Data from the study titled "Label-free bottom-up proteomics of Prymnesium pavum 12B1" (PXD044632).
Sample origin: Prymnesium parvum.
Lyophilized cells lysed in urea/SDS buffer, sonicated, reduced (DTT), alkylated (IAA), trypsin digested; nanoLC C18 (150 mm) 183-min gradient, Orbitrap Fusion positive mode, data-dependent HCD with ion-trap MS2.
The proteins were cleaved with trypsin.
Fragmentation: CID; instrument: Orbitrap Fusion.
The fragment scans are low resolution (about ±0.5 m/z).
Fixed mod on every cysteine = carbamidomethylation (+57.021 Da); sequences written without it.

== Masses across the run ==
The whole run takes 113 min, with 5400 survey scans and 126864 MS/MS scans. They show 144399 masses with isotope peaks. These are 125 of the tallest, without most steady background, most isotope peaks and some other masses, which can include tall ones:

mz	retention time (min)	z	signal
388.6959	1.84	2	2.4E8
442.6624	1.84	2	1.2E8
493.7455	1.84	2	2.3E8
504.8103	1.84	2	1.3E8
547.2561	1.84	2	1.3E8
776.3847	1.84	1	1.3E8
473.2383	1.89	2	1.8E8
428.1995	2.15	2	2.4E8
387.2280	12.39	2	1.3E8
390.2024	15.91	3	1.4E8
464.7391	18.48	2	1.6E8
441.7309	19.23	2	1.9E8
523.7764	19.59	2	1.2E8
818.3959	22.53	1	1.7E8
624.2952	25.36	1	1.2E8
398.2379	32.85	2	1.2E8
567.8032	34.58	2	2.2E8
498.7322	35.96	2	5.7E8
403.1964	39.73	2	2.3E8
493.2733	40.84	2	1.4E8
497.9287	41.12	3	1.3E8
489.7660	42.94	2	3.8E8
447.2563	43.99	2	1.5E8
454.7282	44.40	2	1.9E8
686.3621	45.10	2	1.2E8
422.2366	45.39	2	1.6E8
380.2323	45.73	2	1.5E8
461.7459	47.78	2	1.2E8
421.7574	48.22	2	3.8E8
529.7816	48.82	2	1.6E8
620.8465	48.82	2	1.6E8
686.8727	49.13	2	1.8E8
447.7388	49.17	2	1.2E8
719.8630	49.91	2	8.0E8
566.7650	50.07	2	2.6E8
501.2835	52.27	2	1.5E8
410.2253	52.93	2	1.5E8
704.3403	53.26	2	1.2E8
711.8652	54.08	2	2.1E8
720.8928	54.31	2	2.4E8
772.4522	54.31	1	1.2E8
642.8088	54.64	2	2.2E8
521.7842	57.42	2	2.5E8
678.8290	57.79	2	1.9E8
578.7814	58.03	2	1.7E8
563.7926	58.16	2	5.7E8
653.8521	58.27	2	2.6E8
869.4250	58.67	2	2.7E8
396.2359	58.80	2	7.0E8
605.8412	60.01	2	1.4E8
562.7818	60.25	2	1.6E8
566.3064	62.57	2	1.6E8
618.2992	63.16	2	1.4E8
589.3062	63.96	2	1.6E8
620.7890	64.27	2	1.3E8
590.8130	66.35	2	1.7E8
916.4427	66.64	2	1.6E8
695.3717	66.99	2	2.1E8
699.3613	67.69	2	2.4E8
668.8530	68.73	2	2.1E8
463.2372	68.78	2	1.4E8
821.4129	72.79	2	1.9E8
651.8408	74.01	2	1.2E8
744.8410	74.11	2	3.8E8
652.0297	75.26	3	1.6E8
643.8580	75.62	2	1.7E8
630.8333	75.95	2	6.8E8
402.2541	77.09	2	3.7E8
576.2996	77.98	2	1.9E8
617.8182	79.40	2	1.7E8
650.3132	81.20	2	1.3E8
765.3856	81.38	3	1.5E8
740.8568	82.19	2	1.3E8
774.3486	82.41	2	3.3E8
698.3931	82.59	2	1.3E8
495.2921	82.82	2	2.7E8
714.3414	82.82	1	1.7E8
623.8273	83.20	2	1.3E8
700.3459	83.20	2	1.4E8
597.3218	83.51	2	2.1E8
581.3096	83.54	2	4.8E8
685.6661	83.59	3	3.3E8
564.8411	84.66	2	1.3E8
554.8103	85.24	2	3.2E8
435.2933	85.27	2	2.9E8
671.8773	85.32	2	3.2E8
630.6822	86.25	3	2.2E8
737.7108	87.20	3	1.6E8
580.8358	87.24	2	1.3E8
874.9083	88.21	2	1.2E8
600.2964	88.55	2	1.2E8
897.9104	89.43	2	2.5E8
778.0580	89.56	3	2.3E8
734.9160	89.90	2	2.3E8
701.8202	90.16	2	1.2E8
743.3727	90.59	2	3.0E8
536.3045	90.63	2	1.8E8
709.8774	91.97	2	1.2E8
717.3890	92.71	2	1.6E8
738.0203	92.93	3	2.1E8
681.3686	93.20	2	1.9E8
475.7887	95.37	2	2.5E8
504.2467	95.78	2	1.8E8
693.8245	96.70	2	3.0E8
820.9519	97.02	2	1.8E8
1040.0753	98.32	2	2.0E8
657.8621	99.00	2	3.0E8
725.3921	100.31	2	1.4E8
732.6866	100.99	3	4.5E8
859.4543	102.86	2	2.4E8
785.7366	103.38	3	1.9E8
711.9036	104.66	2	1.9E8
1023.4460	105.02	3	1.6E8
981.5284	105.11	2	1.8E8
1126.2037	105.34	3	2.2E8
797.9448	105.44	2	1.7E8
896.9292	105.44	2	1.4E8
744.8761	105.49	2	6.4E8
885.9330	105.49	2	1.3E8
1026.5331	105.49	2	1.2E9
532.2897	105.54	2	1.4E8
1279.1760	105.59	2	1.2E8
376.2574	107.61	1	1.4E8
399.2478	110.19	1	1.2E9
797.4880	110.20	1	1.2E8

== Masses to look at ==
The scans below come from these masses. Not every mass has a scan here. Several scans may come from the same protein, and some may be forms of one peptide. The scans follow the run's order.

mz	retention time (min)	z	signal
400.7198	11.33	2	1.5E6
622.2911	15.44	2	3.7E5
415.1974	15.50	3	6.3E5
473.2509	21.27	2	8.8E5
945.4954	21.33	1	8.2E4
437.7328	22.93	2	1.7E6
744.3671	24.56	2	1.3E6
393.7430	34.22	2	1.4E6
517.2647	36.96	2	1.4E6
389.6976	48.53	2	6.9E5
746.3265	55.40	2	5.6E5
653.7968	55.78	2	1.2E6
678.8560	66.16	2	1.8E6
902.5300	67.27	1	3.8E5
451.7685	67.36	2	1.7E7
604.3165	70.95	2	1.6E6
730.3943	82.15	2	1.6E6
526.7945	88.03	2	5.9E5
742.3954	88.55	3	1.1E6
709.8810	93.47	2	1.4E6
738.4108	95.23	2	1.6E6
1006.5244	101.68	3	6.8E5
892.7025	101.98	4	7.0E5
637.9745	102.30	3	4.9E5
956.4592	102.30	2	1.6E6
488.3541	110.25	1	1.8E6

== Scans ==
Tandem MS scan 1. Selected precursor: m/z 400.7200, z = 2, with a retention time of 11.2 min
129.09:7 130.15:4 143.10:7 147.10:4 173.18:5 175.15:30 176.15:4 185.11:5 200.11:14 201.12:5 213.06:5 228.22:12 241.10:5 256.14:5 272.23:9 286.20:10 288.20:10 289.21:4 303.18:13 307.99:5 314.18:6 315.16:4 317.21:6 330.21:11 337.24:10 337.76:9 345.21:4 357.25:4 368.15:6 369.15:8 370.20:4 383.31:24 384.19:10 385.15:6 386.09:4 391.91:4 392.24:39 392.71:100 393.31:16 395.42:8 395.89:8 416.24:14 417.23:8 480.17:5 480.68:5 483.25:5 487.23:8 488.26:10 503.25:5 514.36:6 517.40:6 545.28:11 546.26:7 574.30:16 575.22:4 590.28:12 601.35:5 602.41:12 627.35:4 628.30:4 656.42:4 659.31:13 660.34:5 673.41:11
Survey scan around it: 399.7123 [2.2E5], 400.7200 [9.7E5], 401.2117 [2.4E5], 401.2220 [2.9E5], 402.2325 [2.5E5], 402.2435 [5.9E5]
Peptide call: GAANAQLR (high)
Protein: Uncharacterized protein (AB1Y20_013583, A0AB34IFI7)
Matched peaks:
129.09 b2
175.15 y1
200.11 b3
288.20 y2
314.18 b4
368.15 b5-NH3
392.71 p-NH3++
416.24 y3
487.23 y4
601.35 y5

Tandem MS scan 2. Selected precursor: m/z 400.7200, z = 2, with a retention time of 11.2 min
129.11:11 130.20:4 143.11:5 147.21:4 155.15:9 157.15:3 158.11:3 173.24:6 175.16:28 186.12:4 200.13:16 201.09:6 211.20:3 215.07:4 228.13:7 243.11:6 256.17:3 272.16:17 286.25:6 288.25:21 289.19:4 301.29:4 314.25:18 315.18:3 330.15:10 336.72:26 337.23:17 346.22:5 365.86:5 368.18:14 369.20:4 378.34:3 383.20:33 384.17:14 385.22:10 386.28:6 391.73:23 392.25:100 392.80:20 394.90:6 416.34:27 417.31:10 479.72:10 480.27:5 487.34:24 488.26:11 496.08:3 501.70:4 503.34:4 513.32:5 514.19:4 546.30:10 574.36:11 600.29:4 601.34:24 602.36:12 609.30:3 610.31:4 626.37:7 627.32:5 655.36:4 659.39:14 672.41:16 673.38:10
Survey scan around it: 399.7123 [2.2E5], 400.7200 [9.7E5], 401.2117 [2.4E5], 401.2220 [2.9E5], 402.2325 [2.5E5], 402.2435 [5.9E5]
Same precursor as scan 1 and at about the same time. Shared peaks include that scan's b2, b3, b4, y1, y2, y3, y4 and y5.
Peptide call: GAANAQLR (high)
Protein: Uncharacterized protein (AB1Y20_013583, A0AB34IFI7)
Matched peaks:
129.11 b2
157.15 y1-H2O
158.11 y1-NH3
175.16 y1
200.13 b3
288.25 y2
314.25 b4
336.72 y6++
368.18 b5-NH3
369.20 b5-NH3 M+1
391.73 p-H2O++
416.34 y3
417.31 y3 M+1
487.34 y4
513.32 b6
601.34 y5
602.36 y5 M+1
609.30 b7-NH3
626.37 b7
655.36 y6-NH3
672.41 y6

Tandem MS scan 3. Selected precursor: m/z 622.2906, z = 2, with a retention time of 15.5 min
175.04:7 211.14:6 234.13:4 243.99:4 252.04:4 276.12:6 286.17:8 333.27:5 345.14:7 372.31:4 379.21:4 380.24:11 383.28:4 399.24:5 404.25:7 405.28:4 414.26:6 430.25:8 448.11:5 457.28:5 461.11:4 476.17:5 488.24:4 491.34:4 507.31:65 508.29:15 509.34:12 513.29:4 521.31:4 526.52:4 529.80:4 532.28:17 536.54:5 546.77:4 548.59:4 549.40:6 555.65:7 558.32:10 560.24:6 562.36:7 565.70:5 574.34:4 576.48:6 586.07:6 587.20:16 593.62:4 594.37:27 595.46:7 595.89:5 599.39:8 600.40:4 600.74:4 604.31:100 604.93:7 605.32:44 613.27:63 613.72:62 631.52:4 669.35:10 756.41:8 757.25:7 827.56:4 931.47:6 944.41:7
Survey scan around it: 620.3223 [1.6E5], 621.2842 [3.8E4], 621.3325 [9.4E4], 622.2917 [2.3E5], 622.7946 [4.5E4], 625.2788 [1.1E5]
Peptide call: EVGMASHGAASAR (high)
Protein: Uncharacterized protein (AB1Y20_013583, A0AB34IFI7)
Matched peaks:
211.14 b2-H2O
286.17 b3
333.27 y3
399.24 b4-H2O
404.25 y4
414.26 y9++
457.28 y5-H2O
488.24 b5
532.28 y6
613.27 p-H2O++
669.35 y7
756.41 y8

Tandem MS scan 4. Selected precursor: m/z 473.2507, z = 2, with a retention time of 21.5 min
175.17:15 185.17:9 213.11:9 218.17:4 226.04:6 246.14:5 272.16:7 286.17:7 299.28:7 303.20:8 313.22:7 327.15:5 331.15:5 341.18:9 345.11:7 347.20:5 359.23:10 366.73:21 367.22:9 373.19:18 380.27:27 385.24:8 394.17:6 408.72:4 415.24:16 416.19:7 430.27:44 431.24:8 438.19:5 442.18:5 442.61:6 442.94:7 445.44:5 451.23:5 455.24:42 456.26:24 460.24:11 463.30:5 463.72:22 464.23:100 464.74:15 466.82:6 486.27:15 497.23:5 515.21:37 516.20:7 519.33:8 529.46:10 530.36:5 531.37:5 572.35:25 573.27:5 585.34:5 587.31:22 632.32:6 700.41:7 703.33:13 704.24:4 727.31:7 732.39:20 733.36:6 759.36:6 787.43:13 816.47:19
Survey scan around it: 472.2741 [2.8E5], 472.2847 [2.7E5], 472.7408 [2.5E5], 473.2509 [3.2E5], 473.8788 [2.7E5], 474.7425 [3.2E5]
Peptide call: SASLTAPNGK (high)
Protein: Uncharacterized protein (AB1Y20_013583, A0AB34IFI7)
Matched peaks:
218.17 a3
246.14 b3
331.15 a4
341.18 b4-H2O
359.23 b4
415.24 y4
442.18 b5-H2O
460.24 b5
464.23 p-H2O++
486.27 y5
587.31 y6
700.41 y7
787.43 y8

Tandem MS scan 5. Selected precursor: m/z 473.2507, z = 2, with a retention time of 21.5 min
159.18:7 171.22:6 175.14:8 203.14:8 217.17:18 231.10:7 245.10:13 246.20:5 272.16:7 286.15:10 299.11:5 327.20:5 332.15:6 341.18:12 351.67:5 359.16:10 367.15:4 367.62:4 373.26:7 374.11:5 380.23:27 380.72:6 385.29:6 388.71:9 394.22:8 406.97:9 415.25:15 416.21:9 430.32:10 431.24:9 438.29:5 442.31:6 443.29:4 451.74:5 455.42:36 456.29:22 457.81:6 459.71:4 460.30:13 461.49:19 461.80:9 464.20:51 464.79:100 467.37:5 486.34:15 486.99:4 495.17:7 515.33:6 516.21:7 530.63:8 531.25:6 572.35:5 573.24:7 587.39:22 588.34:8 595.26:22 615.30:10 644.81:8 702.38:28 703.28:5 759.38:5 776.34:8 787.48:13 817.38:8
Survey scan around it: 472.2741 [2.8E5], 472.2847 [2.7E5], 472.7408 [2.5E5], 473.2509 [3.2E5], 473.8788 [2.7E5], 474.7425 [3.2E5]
Same precursor as scan 4 and at about the same time. Shared peaks include that scan's b3, b4, b5, y4, y5, y6 and y8.
Peptide call: SASLTAPNGK (high)
Protein: Uncharacterized protein (AB1Y20_013583, A0AB34IFI7)
Matched peaks:
159.18 b2
246.20 b3
341.18 b4-H2O
359.16 b4
394.22 y8++
415.25 y4
442.31 b5-H2O
460.30 b5
464.20 p-H2O++
486.34 y5
531.25 b6
587.39 y6
588.34 y6 M+1
787.48 y8

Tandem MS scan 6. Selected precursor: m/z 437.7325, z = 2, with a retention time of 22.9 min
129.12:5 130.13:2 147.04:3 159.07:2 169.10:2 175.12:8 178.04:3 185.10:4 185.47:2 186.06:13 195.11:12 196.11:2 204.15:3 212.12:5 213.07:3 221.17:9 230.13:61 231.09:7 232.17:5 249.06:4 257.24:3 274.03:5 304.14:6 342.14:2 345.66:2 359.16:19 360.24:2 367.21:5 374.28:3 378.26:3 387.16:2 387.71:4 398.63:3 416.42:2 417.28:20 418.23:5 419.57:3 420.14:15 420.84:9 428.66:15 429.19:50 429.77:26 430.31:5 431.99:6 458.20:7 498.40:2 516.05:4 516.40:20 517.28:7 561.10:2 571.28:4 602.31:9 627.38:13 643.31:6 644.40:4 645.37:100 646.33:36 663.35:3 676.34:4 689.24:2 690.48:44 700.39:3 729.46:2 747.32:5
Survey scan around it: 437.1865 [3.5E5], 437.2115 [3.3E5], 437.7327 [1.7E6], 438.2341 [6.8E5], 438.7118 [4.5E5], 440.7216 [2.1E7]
Peptide call: TQEVLER (high)
Protein: Uncharacterized protein (AB1Y20_013583, A0AB34IFI7)
Matched peaks:
175.12 y1
212.12 b2-H2O
230.13 b2
304.14 y2
342.14 b3-NH3
359.16 b3
360.24 b3 M+1
417.28 y3
418.23 y3 M+1
428.66 p-H2O++
458.20 b4
498.40 y4-H2O
516.40 y4
517.28 y4 M+1
571.28 b5
627.38 y5-H2O
645.37 y5
646.33 y5 M+1
700.39 b6

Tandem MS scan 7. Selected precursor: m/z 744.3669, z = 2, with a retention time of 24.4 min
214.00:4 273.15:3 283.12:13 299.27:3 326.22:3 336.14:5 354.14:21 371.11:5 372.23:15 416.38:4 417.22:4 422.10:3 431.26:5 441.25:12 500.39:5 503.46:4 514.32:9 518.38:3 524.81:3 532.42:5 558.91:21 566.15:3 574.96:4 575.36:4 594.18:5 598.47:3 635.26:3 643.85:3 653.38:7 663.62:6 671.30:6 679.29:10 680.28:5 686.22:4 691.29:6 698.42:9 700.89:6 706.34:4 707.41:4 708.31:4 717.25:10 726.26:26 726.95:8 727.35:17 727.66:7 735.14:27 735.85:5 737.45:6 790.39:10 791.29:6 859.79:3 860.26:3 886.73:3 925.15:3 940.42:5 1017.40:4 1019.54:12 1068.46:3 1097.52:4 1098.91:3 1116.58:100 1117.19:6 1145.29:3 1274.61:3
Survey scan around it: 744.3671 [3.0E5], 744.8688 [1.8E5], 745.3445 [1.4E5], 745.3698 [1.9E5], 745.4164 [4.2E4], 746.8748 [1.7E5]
Peptide call: VNSAPP[+15.9949]AAESQVSSK (medium)
Protein: Uncharacterized protein (AB1Y20_013583, A0AB34IFI7), if the peptide is right
Matched peaks:
273.15 a3
283.12 b3-H2O
354.14 b4-H2O
372.23 b4
441.25 a5
558.91 y11++
653.38 b7
706.34 b8-H2O
707.41 b8-NH3
735.14 p-H2O++
940.42 b10
1019.54 y10
1068.46 b11
1116.58 y11
1274.61 y13

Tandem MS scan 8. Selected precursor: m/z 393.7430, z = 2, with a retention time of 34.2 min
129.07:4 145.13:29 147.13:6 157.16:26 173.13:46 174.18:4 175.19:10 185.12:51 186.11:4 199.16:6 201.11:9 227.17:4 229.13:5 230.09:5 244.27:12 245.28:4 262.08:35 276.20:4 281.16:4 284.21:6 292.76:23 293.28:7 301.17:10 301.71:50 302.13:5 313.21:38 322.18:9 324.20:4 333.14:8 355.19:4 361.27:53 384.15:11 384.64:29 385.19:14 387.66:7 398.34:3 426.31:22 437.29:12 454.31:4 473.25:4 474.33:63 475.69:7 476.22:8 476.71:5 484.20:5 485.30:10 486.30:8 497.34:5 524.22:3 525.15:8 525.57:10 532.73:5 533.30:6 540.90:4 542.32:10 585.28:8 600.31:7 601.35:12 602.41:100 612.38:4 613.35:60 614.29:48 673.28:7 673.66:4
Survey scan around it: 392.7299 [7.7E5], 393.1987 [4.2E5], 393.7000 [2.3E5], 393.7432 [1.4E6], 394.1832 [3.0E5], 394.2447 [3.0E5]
Peptide call: LAQLVSR (high)
Protein: Uncharacterized protein (AB1Y20_013583, A0AB34IFI7)
Matched peaks:
157.16 a2 or y1-H2O
175.19 y1
185.12 b2
244.27 y2-H2O
262.08 y2
301.71 y5++
313.21 b3
361.27 y3
384.64 p-H2O++
398.34 a4
426.31 b4
474.33 y4
497.34 a5
602.41 y5
612.38 b6

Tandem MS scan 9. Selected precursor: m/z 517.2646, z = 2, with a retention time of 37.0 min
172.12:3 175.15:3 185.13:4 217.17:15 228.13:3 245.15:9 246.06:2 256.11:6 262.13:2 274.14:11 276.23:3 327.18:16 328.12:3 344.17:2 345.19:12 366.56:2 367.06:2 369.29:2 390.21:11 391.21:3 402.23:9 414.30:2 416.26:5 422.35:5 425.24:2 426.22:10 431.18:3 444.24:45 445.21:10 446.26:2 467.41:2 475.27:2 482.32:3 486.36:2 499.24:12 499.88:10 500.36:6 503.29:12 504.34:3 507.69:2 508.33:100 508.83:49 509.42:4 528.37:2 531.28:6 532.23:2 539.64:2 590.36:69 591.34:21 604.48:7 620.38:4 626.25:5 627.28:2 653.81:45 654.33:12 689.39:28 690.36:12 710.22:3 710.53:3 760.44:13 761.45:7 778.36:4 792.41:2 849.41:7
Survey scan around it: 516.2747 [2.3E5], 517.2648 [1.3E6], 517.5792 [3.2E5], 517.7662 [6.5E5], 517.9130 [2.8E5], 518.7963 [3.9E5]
Peptide call: DGTAVSINTR (high)
Protein: Uncharacterized protein (AB1Y20_013583, A0AB34IFI7)
Matched peaks:
175.15 y1
256.11 b3-H2O
274.14 b3
276.23 y2
327.18 b4-H2O
345.19 b4
390.21 y3
391.21 y3 M+1
416.26 a5
426.22 b5-H2O
444.24 b5
445.21 b5 M+1
503.29 y4
504.34 y4 M+1
508.33 p-H2O++
531.28 b6
532.23 b6 M+1
590.36 y5
591.34 y5 M+1
626.25 b7-H2O
627.28 b7-H2O M+1
689.39 y6
690.36 y6 M+1
760.44 y7
761.45 y7 M+1

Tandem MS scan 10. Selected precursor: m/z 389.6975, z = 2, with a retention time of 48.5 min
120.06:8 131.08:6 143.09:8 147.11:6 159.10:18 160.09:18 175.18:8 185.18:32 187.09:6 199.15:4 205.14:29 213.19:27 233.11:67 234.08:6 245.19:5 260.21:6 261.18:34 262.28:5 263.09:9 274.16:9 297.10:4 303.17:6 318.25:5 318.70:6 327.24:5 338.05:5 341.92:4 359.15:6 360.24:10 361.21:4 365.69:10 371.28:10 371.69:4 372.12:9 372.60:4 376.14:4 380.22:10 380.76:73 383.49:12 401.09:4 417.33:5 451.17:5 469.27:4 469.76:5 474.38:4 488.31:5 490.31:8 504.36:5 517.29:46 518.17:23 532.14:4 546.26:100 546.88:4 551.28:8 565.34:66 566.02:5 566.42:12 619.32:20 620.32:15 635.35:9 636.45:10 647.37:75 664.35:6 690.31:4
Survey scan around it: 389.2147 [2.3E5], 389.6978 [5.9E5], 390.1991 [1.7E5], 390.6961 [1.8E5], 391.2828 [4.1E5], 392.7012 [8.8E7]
Peptide call: MTWGGVK (medium)
Protein: Uncharacterized protein (AB1Y20_013583, A0AB34IFI7), if the peptide is right
Matched peaks:
147.11 y1
159.10 immonium W
205.14 a2
233.11 b2
303.17 y3
360.24 y4
380.76 p-H2O++
401.09 b3-H2O
546.26 y5
647.37 y6

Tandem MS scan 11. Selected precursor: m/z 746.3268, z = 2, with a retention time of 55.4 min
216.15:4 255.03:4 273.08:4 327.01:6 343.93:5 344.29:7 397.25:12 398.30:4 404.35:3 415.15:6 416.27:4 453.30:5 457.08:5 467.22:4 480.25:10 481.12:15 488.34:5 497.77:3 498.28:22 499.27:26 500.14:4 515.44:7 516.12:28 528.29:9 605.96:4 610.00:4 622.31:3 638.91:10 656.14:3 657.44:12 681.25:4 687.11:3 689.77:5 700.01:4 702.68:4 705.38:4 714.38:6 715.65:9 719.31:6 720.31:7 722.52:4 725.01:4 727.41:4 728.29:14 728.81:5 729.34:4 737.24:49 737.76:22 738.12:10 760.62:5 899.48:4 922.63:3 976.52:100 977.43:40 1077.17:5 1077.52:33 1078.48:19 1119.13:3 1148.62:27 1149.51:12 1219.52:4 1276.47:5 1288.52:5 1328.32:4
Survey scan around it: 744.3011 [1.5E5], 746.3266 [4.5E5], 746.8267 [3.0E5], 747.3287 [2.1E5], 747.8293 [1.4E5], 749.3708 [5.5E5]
Peptide call: NTGAATPECWAEGK (high)
Protein: Uncharacterized protein (AB1Y20_013583, A0AB34IFI7)
Matched peaks:
216.15 b2
255.03 b3-H2O
273.08 b3
344.29 b4
397.25 b5-H2O
404.35 y4
415.15 b5
488.34 a6
498.28 b6-H2O
499.27 b6-NH3
500.14 b6-NH3 M+1
516.12 b6
638.91 y12++
714.38 a8
737.24 p-H2O++
976.52 y8
977.43 y8 M+1
1077.52 y9
1078.48 y9 M+1
1148.62 y10
1149.51 y10 M+1
1219.52 y11
1288.52 b12

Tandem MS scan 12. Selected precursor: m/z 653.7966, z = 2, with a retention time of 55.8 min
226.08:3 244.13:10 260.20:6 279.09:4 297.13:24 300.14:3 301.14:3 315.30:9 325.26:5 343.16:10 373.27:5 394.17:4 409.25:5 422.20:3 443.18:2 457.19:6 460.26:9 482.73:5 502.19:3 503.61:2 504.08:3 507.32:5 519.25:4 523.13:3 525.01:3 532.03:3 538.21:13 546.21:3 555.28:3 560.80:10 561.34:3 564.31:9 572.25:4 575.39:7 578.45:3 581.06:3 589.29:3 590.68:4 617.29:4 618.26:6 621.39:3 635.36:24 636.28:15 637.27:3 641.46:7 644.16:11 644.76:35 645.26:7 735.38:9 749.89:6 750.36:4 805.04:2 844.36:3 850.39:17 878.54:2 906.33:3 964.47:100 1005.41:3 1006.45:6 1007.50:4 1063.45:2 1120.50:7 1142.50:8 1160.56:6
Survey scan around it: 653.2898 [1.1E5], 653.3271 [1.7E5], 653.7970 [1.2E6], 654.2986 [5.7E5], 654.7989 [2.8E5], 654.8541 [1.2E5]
Peptide call: ADGVNDCDSLLK (high)
Protein: Uncharacterized protein (AB1Y20_013583, A0AB34IFI7)
Matched peaks:
226.08 b3-H2O
244.13 b3
260.20 y2
315.30 a4
325.26 b4-H2O
343.16 b4
373.27 y3
457.19 b5
460.26 y4
482.73 y8++
555.28 b6-NH3
560.80 y10++
572.25 b6
575.39 y5
618.26 y11++
644.76 p-H2O++
735.38 y6
850.39 y7
906.33 a9
964.47 y8
1063.45 y9
1120.50 y10
1142.50 b11-H2O
1160.56 b11

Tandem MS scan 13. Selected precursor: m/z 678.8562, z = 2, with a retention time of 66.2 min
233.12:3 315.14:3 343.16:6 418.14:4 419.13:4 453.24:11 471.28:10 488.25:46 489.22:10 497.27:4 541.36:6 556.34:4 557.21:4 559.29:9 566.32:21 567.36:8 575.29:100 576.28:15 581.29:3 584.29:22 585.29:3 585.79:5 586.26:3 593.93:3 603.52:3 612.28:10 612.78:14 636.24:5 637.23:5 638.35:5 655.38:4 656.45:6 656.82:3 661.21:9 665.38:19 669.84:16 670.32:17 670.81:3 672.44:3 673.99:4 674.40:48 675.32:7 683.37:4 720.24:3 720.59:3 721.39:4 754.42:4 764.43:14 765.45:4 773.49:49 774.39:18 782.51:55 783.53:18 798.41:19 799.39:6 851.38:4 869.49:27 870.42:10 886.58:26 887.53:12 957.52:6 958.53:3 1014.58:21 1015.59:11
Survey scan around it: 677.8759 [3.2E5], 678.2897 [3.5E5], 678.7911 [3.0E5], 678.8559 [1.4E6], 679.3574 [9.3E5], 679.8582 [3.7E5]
Peptide call: GEGVGALVVSPSER (high)
Protein: Uncharacterized protein (AB1Y20_013583, A0AB34IFI7)
Matched peaks:
315.14 a4
343.16 b4
453.24 b6-H2O
471.28 b6
488.25 y4
489.22 y4 M+1
556.34 a7
566.32 b7-H2O
567.36 b7-H2O M+1
575.29 y5
576.28 y5 M+1
584.29 b7
585.29 b7 M+1
655.38 a8
656.45 y6-H2O
665.38 b8-H2O
669.84 p-H2O++
674.40 y6
675.32 y6 M+1
683.37 b8
764.43 b9-H2O
765.45 b9-H2O M+1
773.49 y7
774.39 y7 M+1
782.51 b9
783.53 b9 M+1
869.49 b10
870.42 b10 M+1
886.58 y8
887.53 y8 M+1
957.52 y9
958.53 y9 M+1
1014.58 y10
1015.59 y10 M+1

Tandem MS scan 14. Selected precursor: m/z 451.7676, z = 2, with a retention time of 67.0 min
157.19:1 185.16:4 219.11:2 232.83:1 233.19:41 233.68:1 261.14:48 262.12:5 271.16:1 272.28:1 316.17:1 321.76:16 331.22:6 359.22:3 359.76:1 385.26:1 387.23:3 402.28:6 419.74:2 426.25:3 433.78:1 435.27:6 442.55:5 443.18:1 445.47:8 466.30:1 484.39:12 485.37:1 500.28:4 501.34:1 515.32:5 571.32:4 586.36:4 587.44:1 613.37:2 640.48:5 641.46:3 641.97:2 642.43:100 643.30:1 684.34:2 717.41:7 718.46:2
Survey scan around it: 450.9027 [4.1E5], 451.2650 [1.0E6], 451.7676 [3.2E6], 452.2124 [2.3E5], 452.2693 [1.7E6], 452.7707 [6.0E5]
Peptide call: LAMALAGVR via the M+1 peak (fairly high)
Protein: Uncharacterized protein (AB1Y20_013583, A0AB34IFI7)
Matched peaks:
185.16 b2
331.22 y3
387.23 b4
402.28 y4
500.28 b5
501.34 b5 M+1
515.32 y5
571.32 b6
586.36 y6
587.44 y6 M+1
717.41 y7
718.46 y7 M+1

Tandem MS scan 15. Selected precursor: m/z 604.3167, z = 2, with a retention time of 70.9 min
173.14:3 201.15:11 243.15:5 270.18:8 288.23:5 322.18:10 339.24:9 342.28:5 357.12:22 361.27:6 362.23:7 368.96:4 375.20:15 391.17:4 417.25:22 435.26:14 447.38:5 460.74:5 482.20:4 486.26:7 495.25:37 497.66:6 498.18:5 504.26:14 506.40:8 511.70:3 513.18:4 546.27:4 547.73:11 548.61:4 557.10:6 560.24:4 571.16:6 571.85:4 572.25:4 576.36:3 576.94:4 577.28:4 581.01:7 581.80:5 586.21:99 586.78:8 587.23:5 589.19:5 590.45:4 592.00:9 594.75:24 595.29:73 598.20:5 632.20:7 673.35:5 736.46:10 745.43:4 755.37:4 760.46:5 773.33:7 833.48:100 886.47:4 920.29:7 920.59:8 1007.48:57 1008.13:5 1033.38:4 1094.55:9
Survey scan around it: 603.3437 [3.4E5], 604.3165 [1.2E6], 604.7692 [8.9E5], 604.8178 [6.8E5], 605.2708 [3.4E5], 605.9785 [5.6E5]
Peptide call: LSSSPTEAIFR (high)
Protein: Uncharacterized protein (AB1Y20_013583, A0AB34IFI7)
Matched peaks:
173.14 a2
201.15 b2
270.18 b3-H2O
288.23 b3
322.18 y2
357.12 b4-H2O
375.20 b4
417.25 y3-H2O or y7++
435.26 y3
460.74 y8++
495.25 y9-H2O++
504.26 y9++
506.40 y4
547.73 y10++
595.29 p-H2O++
736.46 y6
745.43 a8
755.37 b8-H2O
773.33 b8
833.48 y7
886.47 b9
920.59 y8
1007.48 y9
1094.55 y10

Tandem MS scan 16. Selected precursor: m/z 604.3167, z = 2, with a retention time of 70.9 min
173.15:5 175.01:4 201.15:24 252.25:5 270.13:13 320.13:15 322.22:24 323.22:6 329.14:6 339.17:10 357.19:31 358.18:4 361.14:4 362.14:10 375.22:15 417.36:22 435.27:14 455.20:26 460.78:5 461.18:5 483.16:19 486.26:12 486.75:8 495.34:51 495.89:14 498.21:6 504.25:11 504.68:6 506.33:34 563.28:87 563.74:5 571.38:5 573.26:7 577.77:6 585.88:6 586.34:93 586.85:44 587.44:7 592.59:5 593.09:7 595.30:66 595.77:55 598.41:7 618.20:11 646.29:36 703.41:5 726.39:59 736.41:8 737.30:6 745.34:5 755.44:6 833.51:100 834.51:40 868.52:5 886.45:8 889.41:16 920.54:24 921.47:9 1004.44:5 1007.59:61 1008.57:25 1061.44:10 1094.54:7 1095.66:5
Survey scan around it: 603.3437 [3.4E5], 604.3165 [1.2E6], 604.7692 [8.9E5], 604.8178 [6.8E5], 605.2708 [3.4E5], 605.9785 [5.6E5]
Same precursor as scan 15 and at about the same time. Shared peaks include that scan's y4, y6, y7, y8, y8++, y9, y9++ and y10.
Peptide call: LSSSPTEAIFR (high)
Protein: Uncharacterized protein (AB1Y20_013583, A0AB34IFI7)
Matched peaks:
173.15 a2
175.01 y1
201.15 b2
270.13 b3-H2O
322.22 y2
357.19 b4-H2O
375.22 b4
417.36 y7++ or y3-H2O
435.27 y3
460.78 y8++
504.25 y9++
506.33 y4
573.26 b6
595.30 p-H2O++
736.41 y6
755.44 b8-H2O
833.51 y7
834.51 y7 M+1
868.52 b9-H2O
886.45 b9
920.54 y8
921.47 y8 M+1
1007.59 y9
1008.57 y9 M+1
1094.54 y10
1095.66 y10 M+1

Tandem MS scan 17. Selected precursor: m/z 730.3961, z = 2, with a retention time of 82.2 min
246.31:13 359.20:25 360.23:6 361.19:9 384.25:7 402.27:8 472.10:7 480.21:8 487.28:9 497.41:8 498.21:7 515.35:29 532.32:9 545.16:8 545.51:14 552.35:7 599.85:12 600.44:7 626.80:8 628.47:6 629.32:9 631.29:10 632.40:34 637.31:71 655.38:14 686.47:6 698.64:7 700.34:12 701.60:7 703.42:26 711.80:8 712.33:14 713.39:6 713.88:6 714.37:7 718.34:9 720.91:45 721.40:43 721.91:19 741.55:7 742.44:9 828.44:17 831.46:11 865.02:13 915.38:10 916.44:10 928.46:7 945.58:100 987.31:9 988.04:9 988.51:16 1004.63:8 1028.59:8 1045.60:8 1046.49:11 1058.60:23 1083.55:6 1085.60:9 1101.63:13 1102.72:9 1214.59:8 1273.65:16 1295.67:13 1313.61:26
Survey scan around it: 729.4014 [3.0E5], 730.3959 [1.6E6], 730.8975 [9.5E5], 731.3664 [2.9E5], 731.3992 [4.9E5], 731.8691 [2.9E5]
Peptide call: SVSQINQASWLVK (high)
Protein: Uncharacterized protein (AB1Y20_013583, A0AB34IFI7)
Matched peaks:
246.31 y2 or a3
359.20 y3
360.23 y3 M+1
384.25 b4-H2O
402.27 b4
487.28 a5
497.41 b5-H2O
515.35 b5
545.51 y4
628.47 y11-H2O++
629.32 b6
632.40 y5
637.31 y11++
686.47 y6-NH3
703.42 y6
720.91 p-H2O++
828.44 b8
831.46 y7
915.38 b9
928.46 y8-NH3
945.58 y8
1058.60 y9
1083.55 b10-H2O
1101.63 b10
1102.72 b10 M+1
1214.59 b11
1273.65 y11
1295.67 b12-H2O
1313.61 b12

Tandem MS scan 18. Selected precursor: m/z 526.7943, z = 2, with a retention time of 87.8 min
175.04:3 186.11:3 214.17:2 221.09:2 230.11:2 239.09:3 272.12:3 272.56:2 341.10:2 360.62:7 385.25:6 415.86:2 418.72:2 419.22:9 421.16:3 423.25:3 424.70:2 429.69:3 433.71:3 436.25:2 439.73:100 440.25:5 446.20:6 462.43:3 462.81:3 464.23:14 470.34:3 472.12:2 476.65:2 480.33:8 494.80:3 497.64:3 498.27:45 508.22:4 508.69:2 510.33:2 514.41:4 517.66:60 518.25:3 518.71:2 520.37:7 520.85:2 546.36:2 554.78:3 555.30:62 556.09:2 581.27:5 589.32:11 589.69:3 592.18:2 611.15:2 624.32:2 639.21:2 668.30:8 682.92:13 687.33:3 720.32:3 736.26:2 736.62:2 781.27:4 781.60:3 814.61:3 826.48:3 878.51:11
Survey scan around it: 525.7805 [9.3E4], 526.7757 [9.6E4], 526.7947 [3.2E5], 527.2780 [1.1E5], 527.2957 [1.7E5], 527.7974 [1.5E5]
Peptide call: SSPLLPWPR (high)
Protein: Uncharacterized protein (AB1Y20_013583, A0AB34IFI7)
Matched peaks:
385.25 b4
439.73 y7++
480.33 b5-H2O
498.27 b5
517.66 p-H2O++
555.30 y4
668.30 y5
878.51 y7 or b8

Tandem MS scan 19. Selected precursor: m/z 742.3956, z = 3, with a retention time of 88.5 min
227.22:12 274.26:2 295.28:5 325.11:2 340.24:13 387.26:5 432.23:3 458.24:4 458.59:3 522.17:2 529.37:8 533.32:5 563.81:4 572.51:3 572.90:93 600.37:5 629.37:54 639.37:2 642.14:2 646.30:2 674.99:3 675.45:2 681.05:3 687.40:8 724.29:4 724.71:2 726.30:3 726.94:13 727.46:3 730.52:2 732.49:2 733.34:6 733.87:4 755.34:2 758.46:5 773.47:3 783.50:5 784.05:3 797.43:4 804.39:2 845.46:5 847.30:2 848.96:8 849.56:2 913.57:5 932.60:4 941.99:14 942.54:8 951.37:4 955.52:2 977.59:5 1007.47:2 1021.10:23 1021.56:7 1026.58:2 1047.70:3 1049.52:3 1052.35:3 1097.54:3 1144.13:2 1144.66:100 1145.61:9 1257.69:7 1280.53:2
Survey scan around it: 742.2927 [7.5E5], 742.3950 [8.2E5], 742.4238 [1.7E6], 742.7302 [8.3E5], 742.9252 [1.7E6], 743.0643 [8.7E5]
Peptide call: ALSAGEMLPAVDKPLSISPNSK (high)
Protein: Uncharacterized protein (AB1Y20_013583, A0AB34IFI7)
Matched peaks:
529.37 b6
726.94 y14++
732.49 y7
773.47 b8
783.50 y15++
845.46 y8
848.96 y16++
941.99 y18++
942.54 y9
977.59 y19++
1021.10 y20++

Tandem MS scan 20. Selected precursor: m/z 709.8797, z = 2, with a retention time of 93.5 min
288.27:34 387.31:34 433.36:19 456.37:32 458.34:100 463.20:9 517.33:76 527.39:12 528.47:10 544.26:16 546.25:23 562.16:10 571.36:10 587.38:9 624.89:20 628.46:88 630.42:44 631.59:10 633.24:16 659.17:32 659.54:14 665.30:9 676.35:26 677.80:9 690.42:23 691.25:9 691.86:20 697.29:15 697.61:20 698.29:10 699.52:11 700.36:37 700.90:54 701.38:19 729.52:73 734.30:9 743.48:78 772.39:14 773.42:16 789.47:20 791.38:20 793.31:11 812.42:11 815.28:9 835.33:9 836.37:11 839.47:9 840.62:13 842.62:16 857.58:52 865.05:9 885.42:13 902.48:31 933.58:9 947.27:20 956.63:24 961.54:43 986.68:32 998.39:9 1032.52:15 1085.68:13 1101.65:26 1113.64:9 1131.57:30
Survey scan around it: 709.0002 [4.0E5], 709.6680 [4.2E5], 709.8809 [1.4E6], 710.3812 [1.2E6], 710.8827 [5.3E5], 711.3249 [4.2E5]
Peptide call: LGFDEQTGIAVLR (high)
Protein: Uncharacterized protein (AB1Y20_013583, A0AB34IFI7)
Matched peaks:
288.27 y2
387.31 y3
433.36 b4
458.34 y4
544.26 b5-H2O
562.16 b5
571.36 y5
624.89 y11++
628.46 y6
690.42 b6
691.25 b6 M+1
700.90 p-H2O++
729.52 y7
773.42 b7-H2O
791.38 b7
857.58 y8
961.54 b9
986.68 y9
1032.52 b10
1101.65 y10
1113.64 b11-H2O
1131.57 b11

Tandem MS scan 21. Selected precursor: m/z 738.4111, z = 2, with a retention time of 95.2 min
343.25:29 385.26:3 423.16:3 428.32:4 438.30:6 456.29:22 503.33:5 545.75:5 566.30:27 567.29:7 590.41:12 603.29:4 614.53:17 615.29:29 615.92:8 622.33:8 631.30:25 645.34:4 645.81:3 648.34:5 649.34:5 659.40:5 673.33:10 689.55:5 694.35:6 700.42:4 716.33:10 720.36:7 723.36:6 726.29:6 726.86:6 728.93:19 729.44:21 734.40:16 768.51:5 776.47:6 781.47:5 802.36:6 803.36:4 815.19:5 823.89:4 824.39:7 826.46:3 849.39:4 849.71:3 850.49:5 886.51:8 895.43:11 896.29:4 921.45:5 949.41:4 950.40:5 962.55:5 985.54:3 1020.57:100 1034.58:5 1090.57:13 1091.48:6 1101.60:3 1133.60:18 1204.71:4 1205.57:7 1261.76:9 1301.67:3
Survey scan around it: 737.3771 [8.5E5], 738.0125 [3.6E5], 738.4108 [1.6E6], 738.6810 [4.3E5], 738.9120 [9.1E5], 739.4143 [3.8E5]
Peptide call: TIQLPFSVSQTVR (high)
Protein: Uncharacterized protein (AB1Y20_013583, A0AB34IFI7)
Matched peaks:
343.25 b3
428.32 a4
438.30 b4-H2O
456.29 b4
503.33 y4
590.41 y5
631.30 y11++
689.55 y6
700.42 b6
729.44 p-H2O++
776.47 y7
886.51 b8
1020.57 y9
1101.60 b10
1133.60 y10
1261.76 y11
1301.67 b12

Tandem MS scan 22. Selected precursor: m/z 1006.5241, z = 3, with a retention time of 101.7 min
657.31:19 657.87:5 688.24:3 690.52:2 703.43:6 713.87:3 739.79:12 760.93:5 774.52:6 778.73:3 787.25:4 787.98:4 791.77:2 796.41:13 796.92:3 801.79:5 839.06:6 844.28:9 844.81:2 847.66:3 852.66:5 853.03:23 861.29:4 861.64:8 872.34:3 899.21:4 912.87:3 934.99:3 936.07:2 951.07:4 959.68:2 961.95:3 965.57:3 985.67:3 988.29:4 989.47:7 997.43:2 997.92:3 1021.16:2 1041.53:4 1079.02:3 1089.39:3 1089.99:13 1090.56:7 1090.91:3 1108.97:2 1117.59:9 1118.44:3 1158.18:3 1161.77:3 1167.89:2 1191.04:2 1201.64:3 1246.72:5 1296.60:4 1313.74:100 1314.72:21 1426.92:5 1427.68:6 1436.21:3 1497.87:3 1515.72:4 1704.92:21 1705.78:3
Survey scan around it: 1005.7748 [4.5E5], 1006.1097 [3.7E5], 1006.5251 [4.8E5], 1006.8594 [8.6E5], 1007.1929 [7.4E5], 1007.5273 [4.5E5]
Peptide call: ILNPHLLASASENCALPVQQSASLLDGAK (high)
Protein: Uncharacterized protein (AB1Y20_013583, A0AB34IFI7)
Matched peaks:
657.31 y13++
703.43 y7
760.93 b14++
774.52 y8
796.41 b15++
844.28 b16-H2O++ or b16-NH3++
853.03 b16++
861.64 y9
959.68 b9
989.47 y10
1117.59 y11
1118.44 y11 M+1
1158.18 b22++
1201.64 b23++
1246.72 b12
1313.74 y13
1426.92 y14
1497.87 y15
1704.92 b16
1705.78 b16 M+1

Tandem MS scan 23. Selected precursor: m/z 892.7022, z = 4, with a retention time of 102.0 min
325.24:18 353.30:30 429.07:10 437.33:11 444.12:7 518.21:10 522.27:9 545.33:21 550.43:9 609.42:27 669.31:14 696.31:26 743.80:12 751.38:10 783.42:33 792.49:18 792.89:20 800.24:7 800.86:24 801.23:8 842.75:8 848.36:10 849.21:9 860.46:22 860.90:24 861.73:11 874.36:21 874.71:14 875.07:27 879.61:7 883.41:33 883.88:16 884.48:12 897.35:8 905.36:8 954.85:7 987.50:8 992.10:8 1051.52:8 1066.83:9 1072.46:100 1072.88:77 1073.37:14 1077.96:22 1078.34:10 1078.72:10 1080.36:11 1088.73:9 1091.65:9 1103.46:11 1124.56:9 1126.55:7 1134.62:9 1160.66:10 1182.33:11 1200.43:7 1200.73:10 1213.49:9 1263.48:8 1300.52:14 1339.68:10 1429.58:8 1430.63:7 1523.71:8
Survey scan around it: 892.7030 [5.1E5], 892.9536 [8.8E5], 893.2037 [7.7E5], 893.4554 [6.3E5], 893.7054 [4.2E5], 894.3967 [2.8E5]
Peptide call: VPGVPSGTSDLRPGNYLAPIYLSSDDLSSPTHVR (fairly high)
Protein: Uncharacterized protein (AB1Y20_013583, A0AB34IFI7)
Matched peaks:
325.24 a4
353.30 b4
609.42 y5
696.31 y6
783.42 y7
897.35 b10
987.50 b20-H2O++
1072.46 y30+++
1077.96 b21++
1124.56 y20++
1126.55 y10
1134.62 b22++
1213.49 y11
1263.48 b13
1300.52 y12

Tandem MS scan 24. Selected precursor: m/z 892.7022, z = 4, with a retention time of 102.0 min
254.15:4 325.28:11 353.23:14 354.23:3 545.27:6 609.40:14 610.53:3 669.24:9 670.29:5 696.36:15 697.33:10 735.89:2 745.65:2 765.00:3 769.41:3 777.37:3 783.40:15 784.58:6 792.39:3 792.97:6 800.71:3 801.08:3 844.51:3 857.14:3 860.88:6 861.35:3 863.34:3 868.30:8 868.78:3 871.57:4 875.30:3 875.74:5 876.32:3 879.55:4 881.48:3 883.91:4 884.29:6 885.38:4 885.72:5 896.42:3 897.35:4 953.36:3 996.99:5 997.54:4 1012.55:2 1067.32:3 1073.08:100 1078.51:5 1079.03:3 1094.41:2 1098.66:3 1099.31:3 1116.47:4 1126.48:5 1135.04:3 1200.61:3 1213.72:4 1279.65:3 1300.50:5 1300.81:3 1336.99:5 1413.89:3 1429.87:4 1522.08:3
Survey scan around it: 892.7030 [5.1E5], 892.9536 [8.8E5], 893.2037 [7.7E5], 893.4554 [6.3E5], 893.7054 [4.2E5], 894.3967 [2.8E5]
Same precursor as scan 23 and at about the same time. The peaks in common include scan 23's b4, b10, y5, y6, y7, y10 and y12.
Peptide call: VPGVPSGTSDLRPGNYLAPIYLSSDDLSSPTHVR (high)
Protein: Uncharacterized protein (AB1Y20_013583, A0AB34IFI7)
Matched peaks:
254.15 b3
325.28 a4
353.23 b4
354.23 b4 M+1
609.40 y5
610.53 y5 M+1
696.36 y6
783.40 y7
784.58 y7 M+1
896.42 y8
897.35 b10
1126.48 y10
1300.50 y12

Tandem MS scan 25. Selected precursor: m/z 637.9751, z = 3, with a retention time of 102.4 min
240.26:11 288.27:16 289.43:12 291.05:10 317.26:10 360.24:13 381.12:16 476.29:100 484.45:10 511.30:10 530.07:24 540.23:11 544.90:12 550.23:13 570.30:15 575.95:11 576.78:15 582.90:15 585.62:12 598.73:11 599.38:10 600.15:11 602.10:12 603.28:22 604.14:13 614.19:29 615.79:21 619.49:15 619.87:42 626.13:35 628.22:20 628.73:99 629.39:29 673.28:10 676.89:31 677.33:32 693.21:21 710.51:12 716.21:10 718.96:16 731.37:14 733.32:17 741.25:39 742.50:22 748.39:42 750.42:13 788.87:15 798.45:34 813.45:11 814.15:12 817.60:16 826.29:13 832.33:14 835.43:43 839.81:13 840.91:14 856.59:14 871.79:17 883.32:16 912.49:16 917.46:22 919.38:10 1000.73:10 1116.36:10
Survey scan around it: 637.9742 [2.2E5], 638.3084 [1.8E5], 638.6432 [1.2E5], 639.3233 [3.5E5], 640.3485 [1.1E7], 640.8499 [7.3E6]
Peptide call: NQGESLLSTFSGSQPFGR (fairly high)
Protein: Uncharacterized protein (AB1Y20_013583, A0AB34IFI7)
Matched peaks:
476.29 y4
582.90 b11++
629.39 b6
718.96 b14++
731.37 y7-NH3
748.39 y7
835.43 y8
840.91 b16++
912.49 b9-H2O

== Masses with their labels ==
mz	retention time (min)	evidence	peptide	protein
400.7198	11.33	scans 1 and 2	GAANAQLR	Uncharacterized protein (A0AB34IFI7)
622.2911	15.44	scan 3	EVGMASHGAASAR	Uncharacterized protein (A0AB34IFI7)
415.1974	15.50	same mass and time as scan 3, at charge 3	EVGMASHGAASAR	Uncharacterized protein (A0AB34IFI7)
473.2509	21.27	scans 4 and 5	SASLTAPNGK	Uncharacterized protein (A0AB34IFI7)
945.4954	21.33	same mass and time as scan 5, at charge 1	SASLTAPNGK	Uncharacterized protein (A0AB34IFI7)
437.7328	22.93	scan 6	TQEVLER	Uncharacterized protein (A0AB34IFI7)
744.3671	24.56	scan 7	VNSAPP[+15.9949]AAESQVSSK (uncertain)	Uncharacterized protein (A0AB34IFI7), if the peptide is right
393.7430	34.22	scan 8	LAQLVSR	Uncharacterized protein (A0AB34IFI7)
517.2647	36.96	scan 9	DGTAVSINTR	Uncharacterized protein (A0AB34IFI7)
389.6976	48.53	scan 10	MTWGGVK (uncertain)	Uncharacterized protein (A0AB34IFI7), if the peptide is right
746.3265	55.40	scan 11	NTGAATPECWAEGK	Uncharacterized protein (A0AB34IFI7)
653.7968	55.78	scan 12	ADGVNDCDSLLK	Uncharacterized protein (A0AB34IFI7)
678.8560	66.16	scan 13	GEGVGALVVSPSER	Uncharacterized protein (A0AB34IFI7)
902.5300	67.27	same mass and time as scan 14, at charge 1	LAMALAGVR via the M+1 peak	Uncharacterized protein (A0AB34IFI7)
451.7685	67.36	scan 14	LAMALAGVR via the M+1 peak	Uncharacterized protein (A0AB34IFI7)
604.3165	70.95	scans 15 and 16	LSSSPTEAIFR	Uncharacterized protein (A0AB34IFI7)
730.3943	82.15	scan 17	SVSQINQASWLVK	Uncharacterized protein (A0AB34IFI7)
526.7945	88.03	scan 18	SSPLLPWPR	Uncharacterized protein (A0AB34IFI7)
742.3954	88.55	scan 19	ALSAGEMLPAVDKPLSISPNSK	Uncharacterized protein (A0AB34IFI7)
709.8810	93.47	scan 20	LGFDEQTGIAVLR	Uncharacterized protein (A0AB34IFI7)
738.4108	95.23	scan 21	TIQLPFSVSQTVR	Uncharacterized protein (A0AB34IFI7)
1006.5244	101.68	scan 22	ILNPHLLASASENCALPVQQSASLLDGAK	Uncharacterized protein (A0AB34IFI7)
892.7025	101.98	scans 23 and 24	VPGVPSGTSDLRPGNYLAPIYLSSDDLSSPTHVR	Uncharacterized protein (A0AB34IFI7)
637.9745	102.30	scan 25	NQGESLLSTFSGSQPFGR	Uncharacterized protein (A0AB34IFI7)
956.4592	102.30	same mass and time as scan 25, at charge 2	NQGESLLSTFSGSQPFGR	Uncharacterized protein (A0AB34IFI7)
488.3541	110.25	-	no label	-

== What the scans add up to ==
- Scans 1, 2, 3, 4, 5, 6, 8, 9, 11, 12, 13, 14, 15, 16, 17, 18, 19, 20, 21, 22, 23, 24 and 25: 19 peptides of Uncharacterized protein (AB1Y20_013583, A0AB34IFI7). These scans cover residues 322-335, 444-451, 539-549, 736-748, 778-786, 965-981, 1161-1173, 1729-1757, 2255-2297, 2339-2345, 3501-3510, 3985-3998, 4941-4953, 5612-5645, 5657-5678 and 5745-5753 of its 5756 residues. Scans 7 and 10 may belong here too.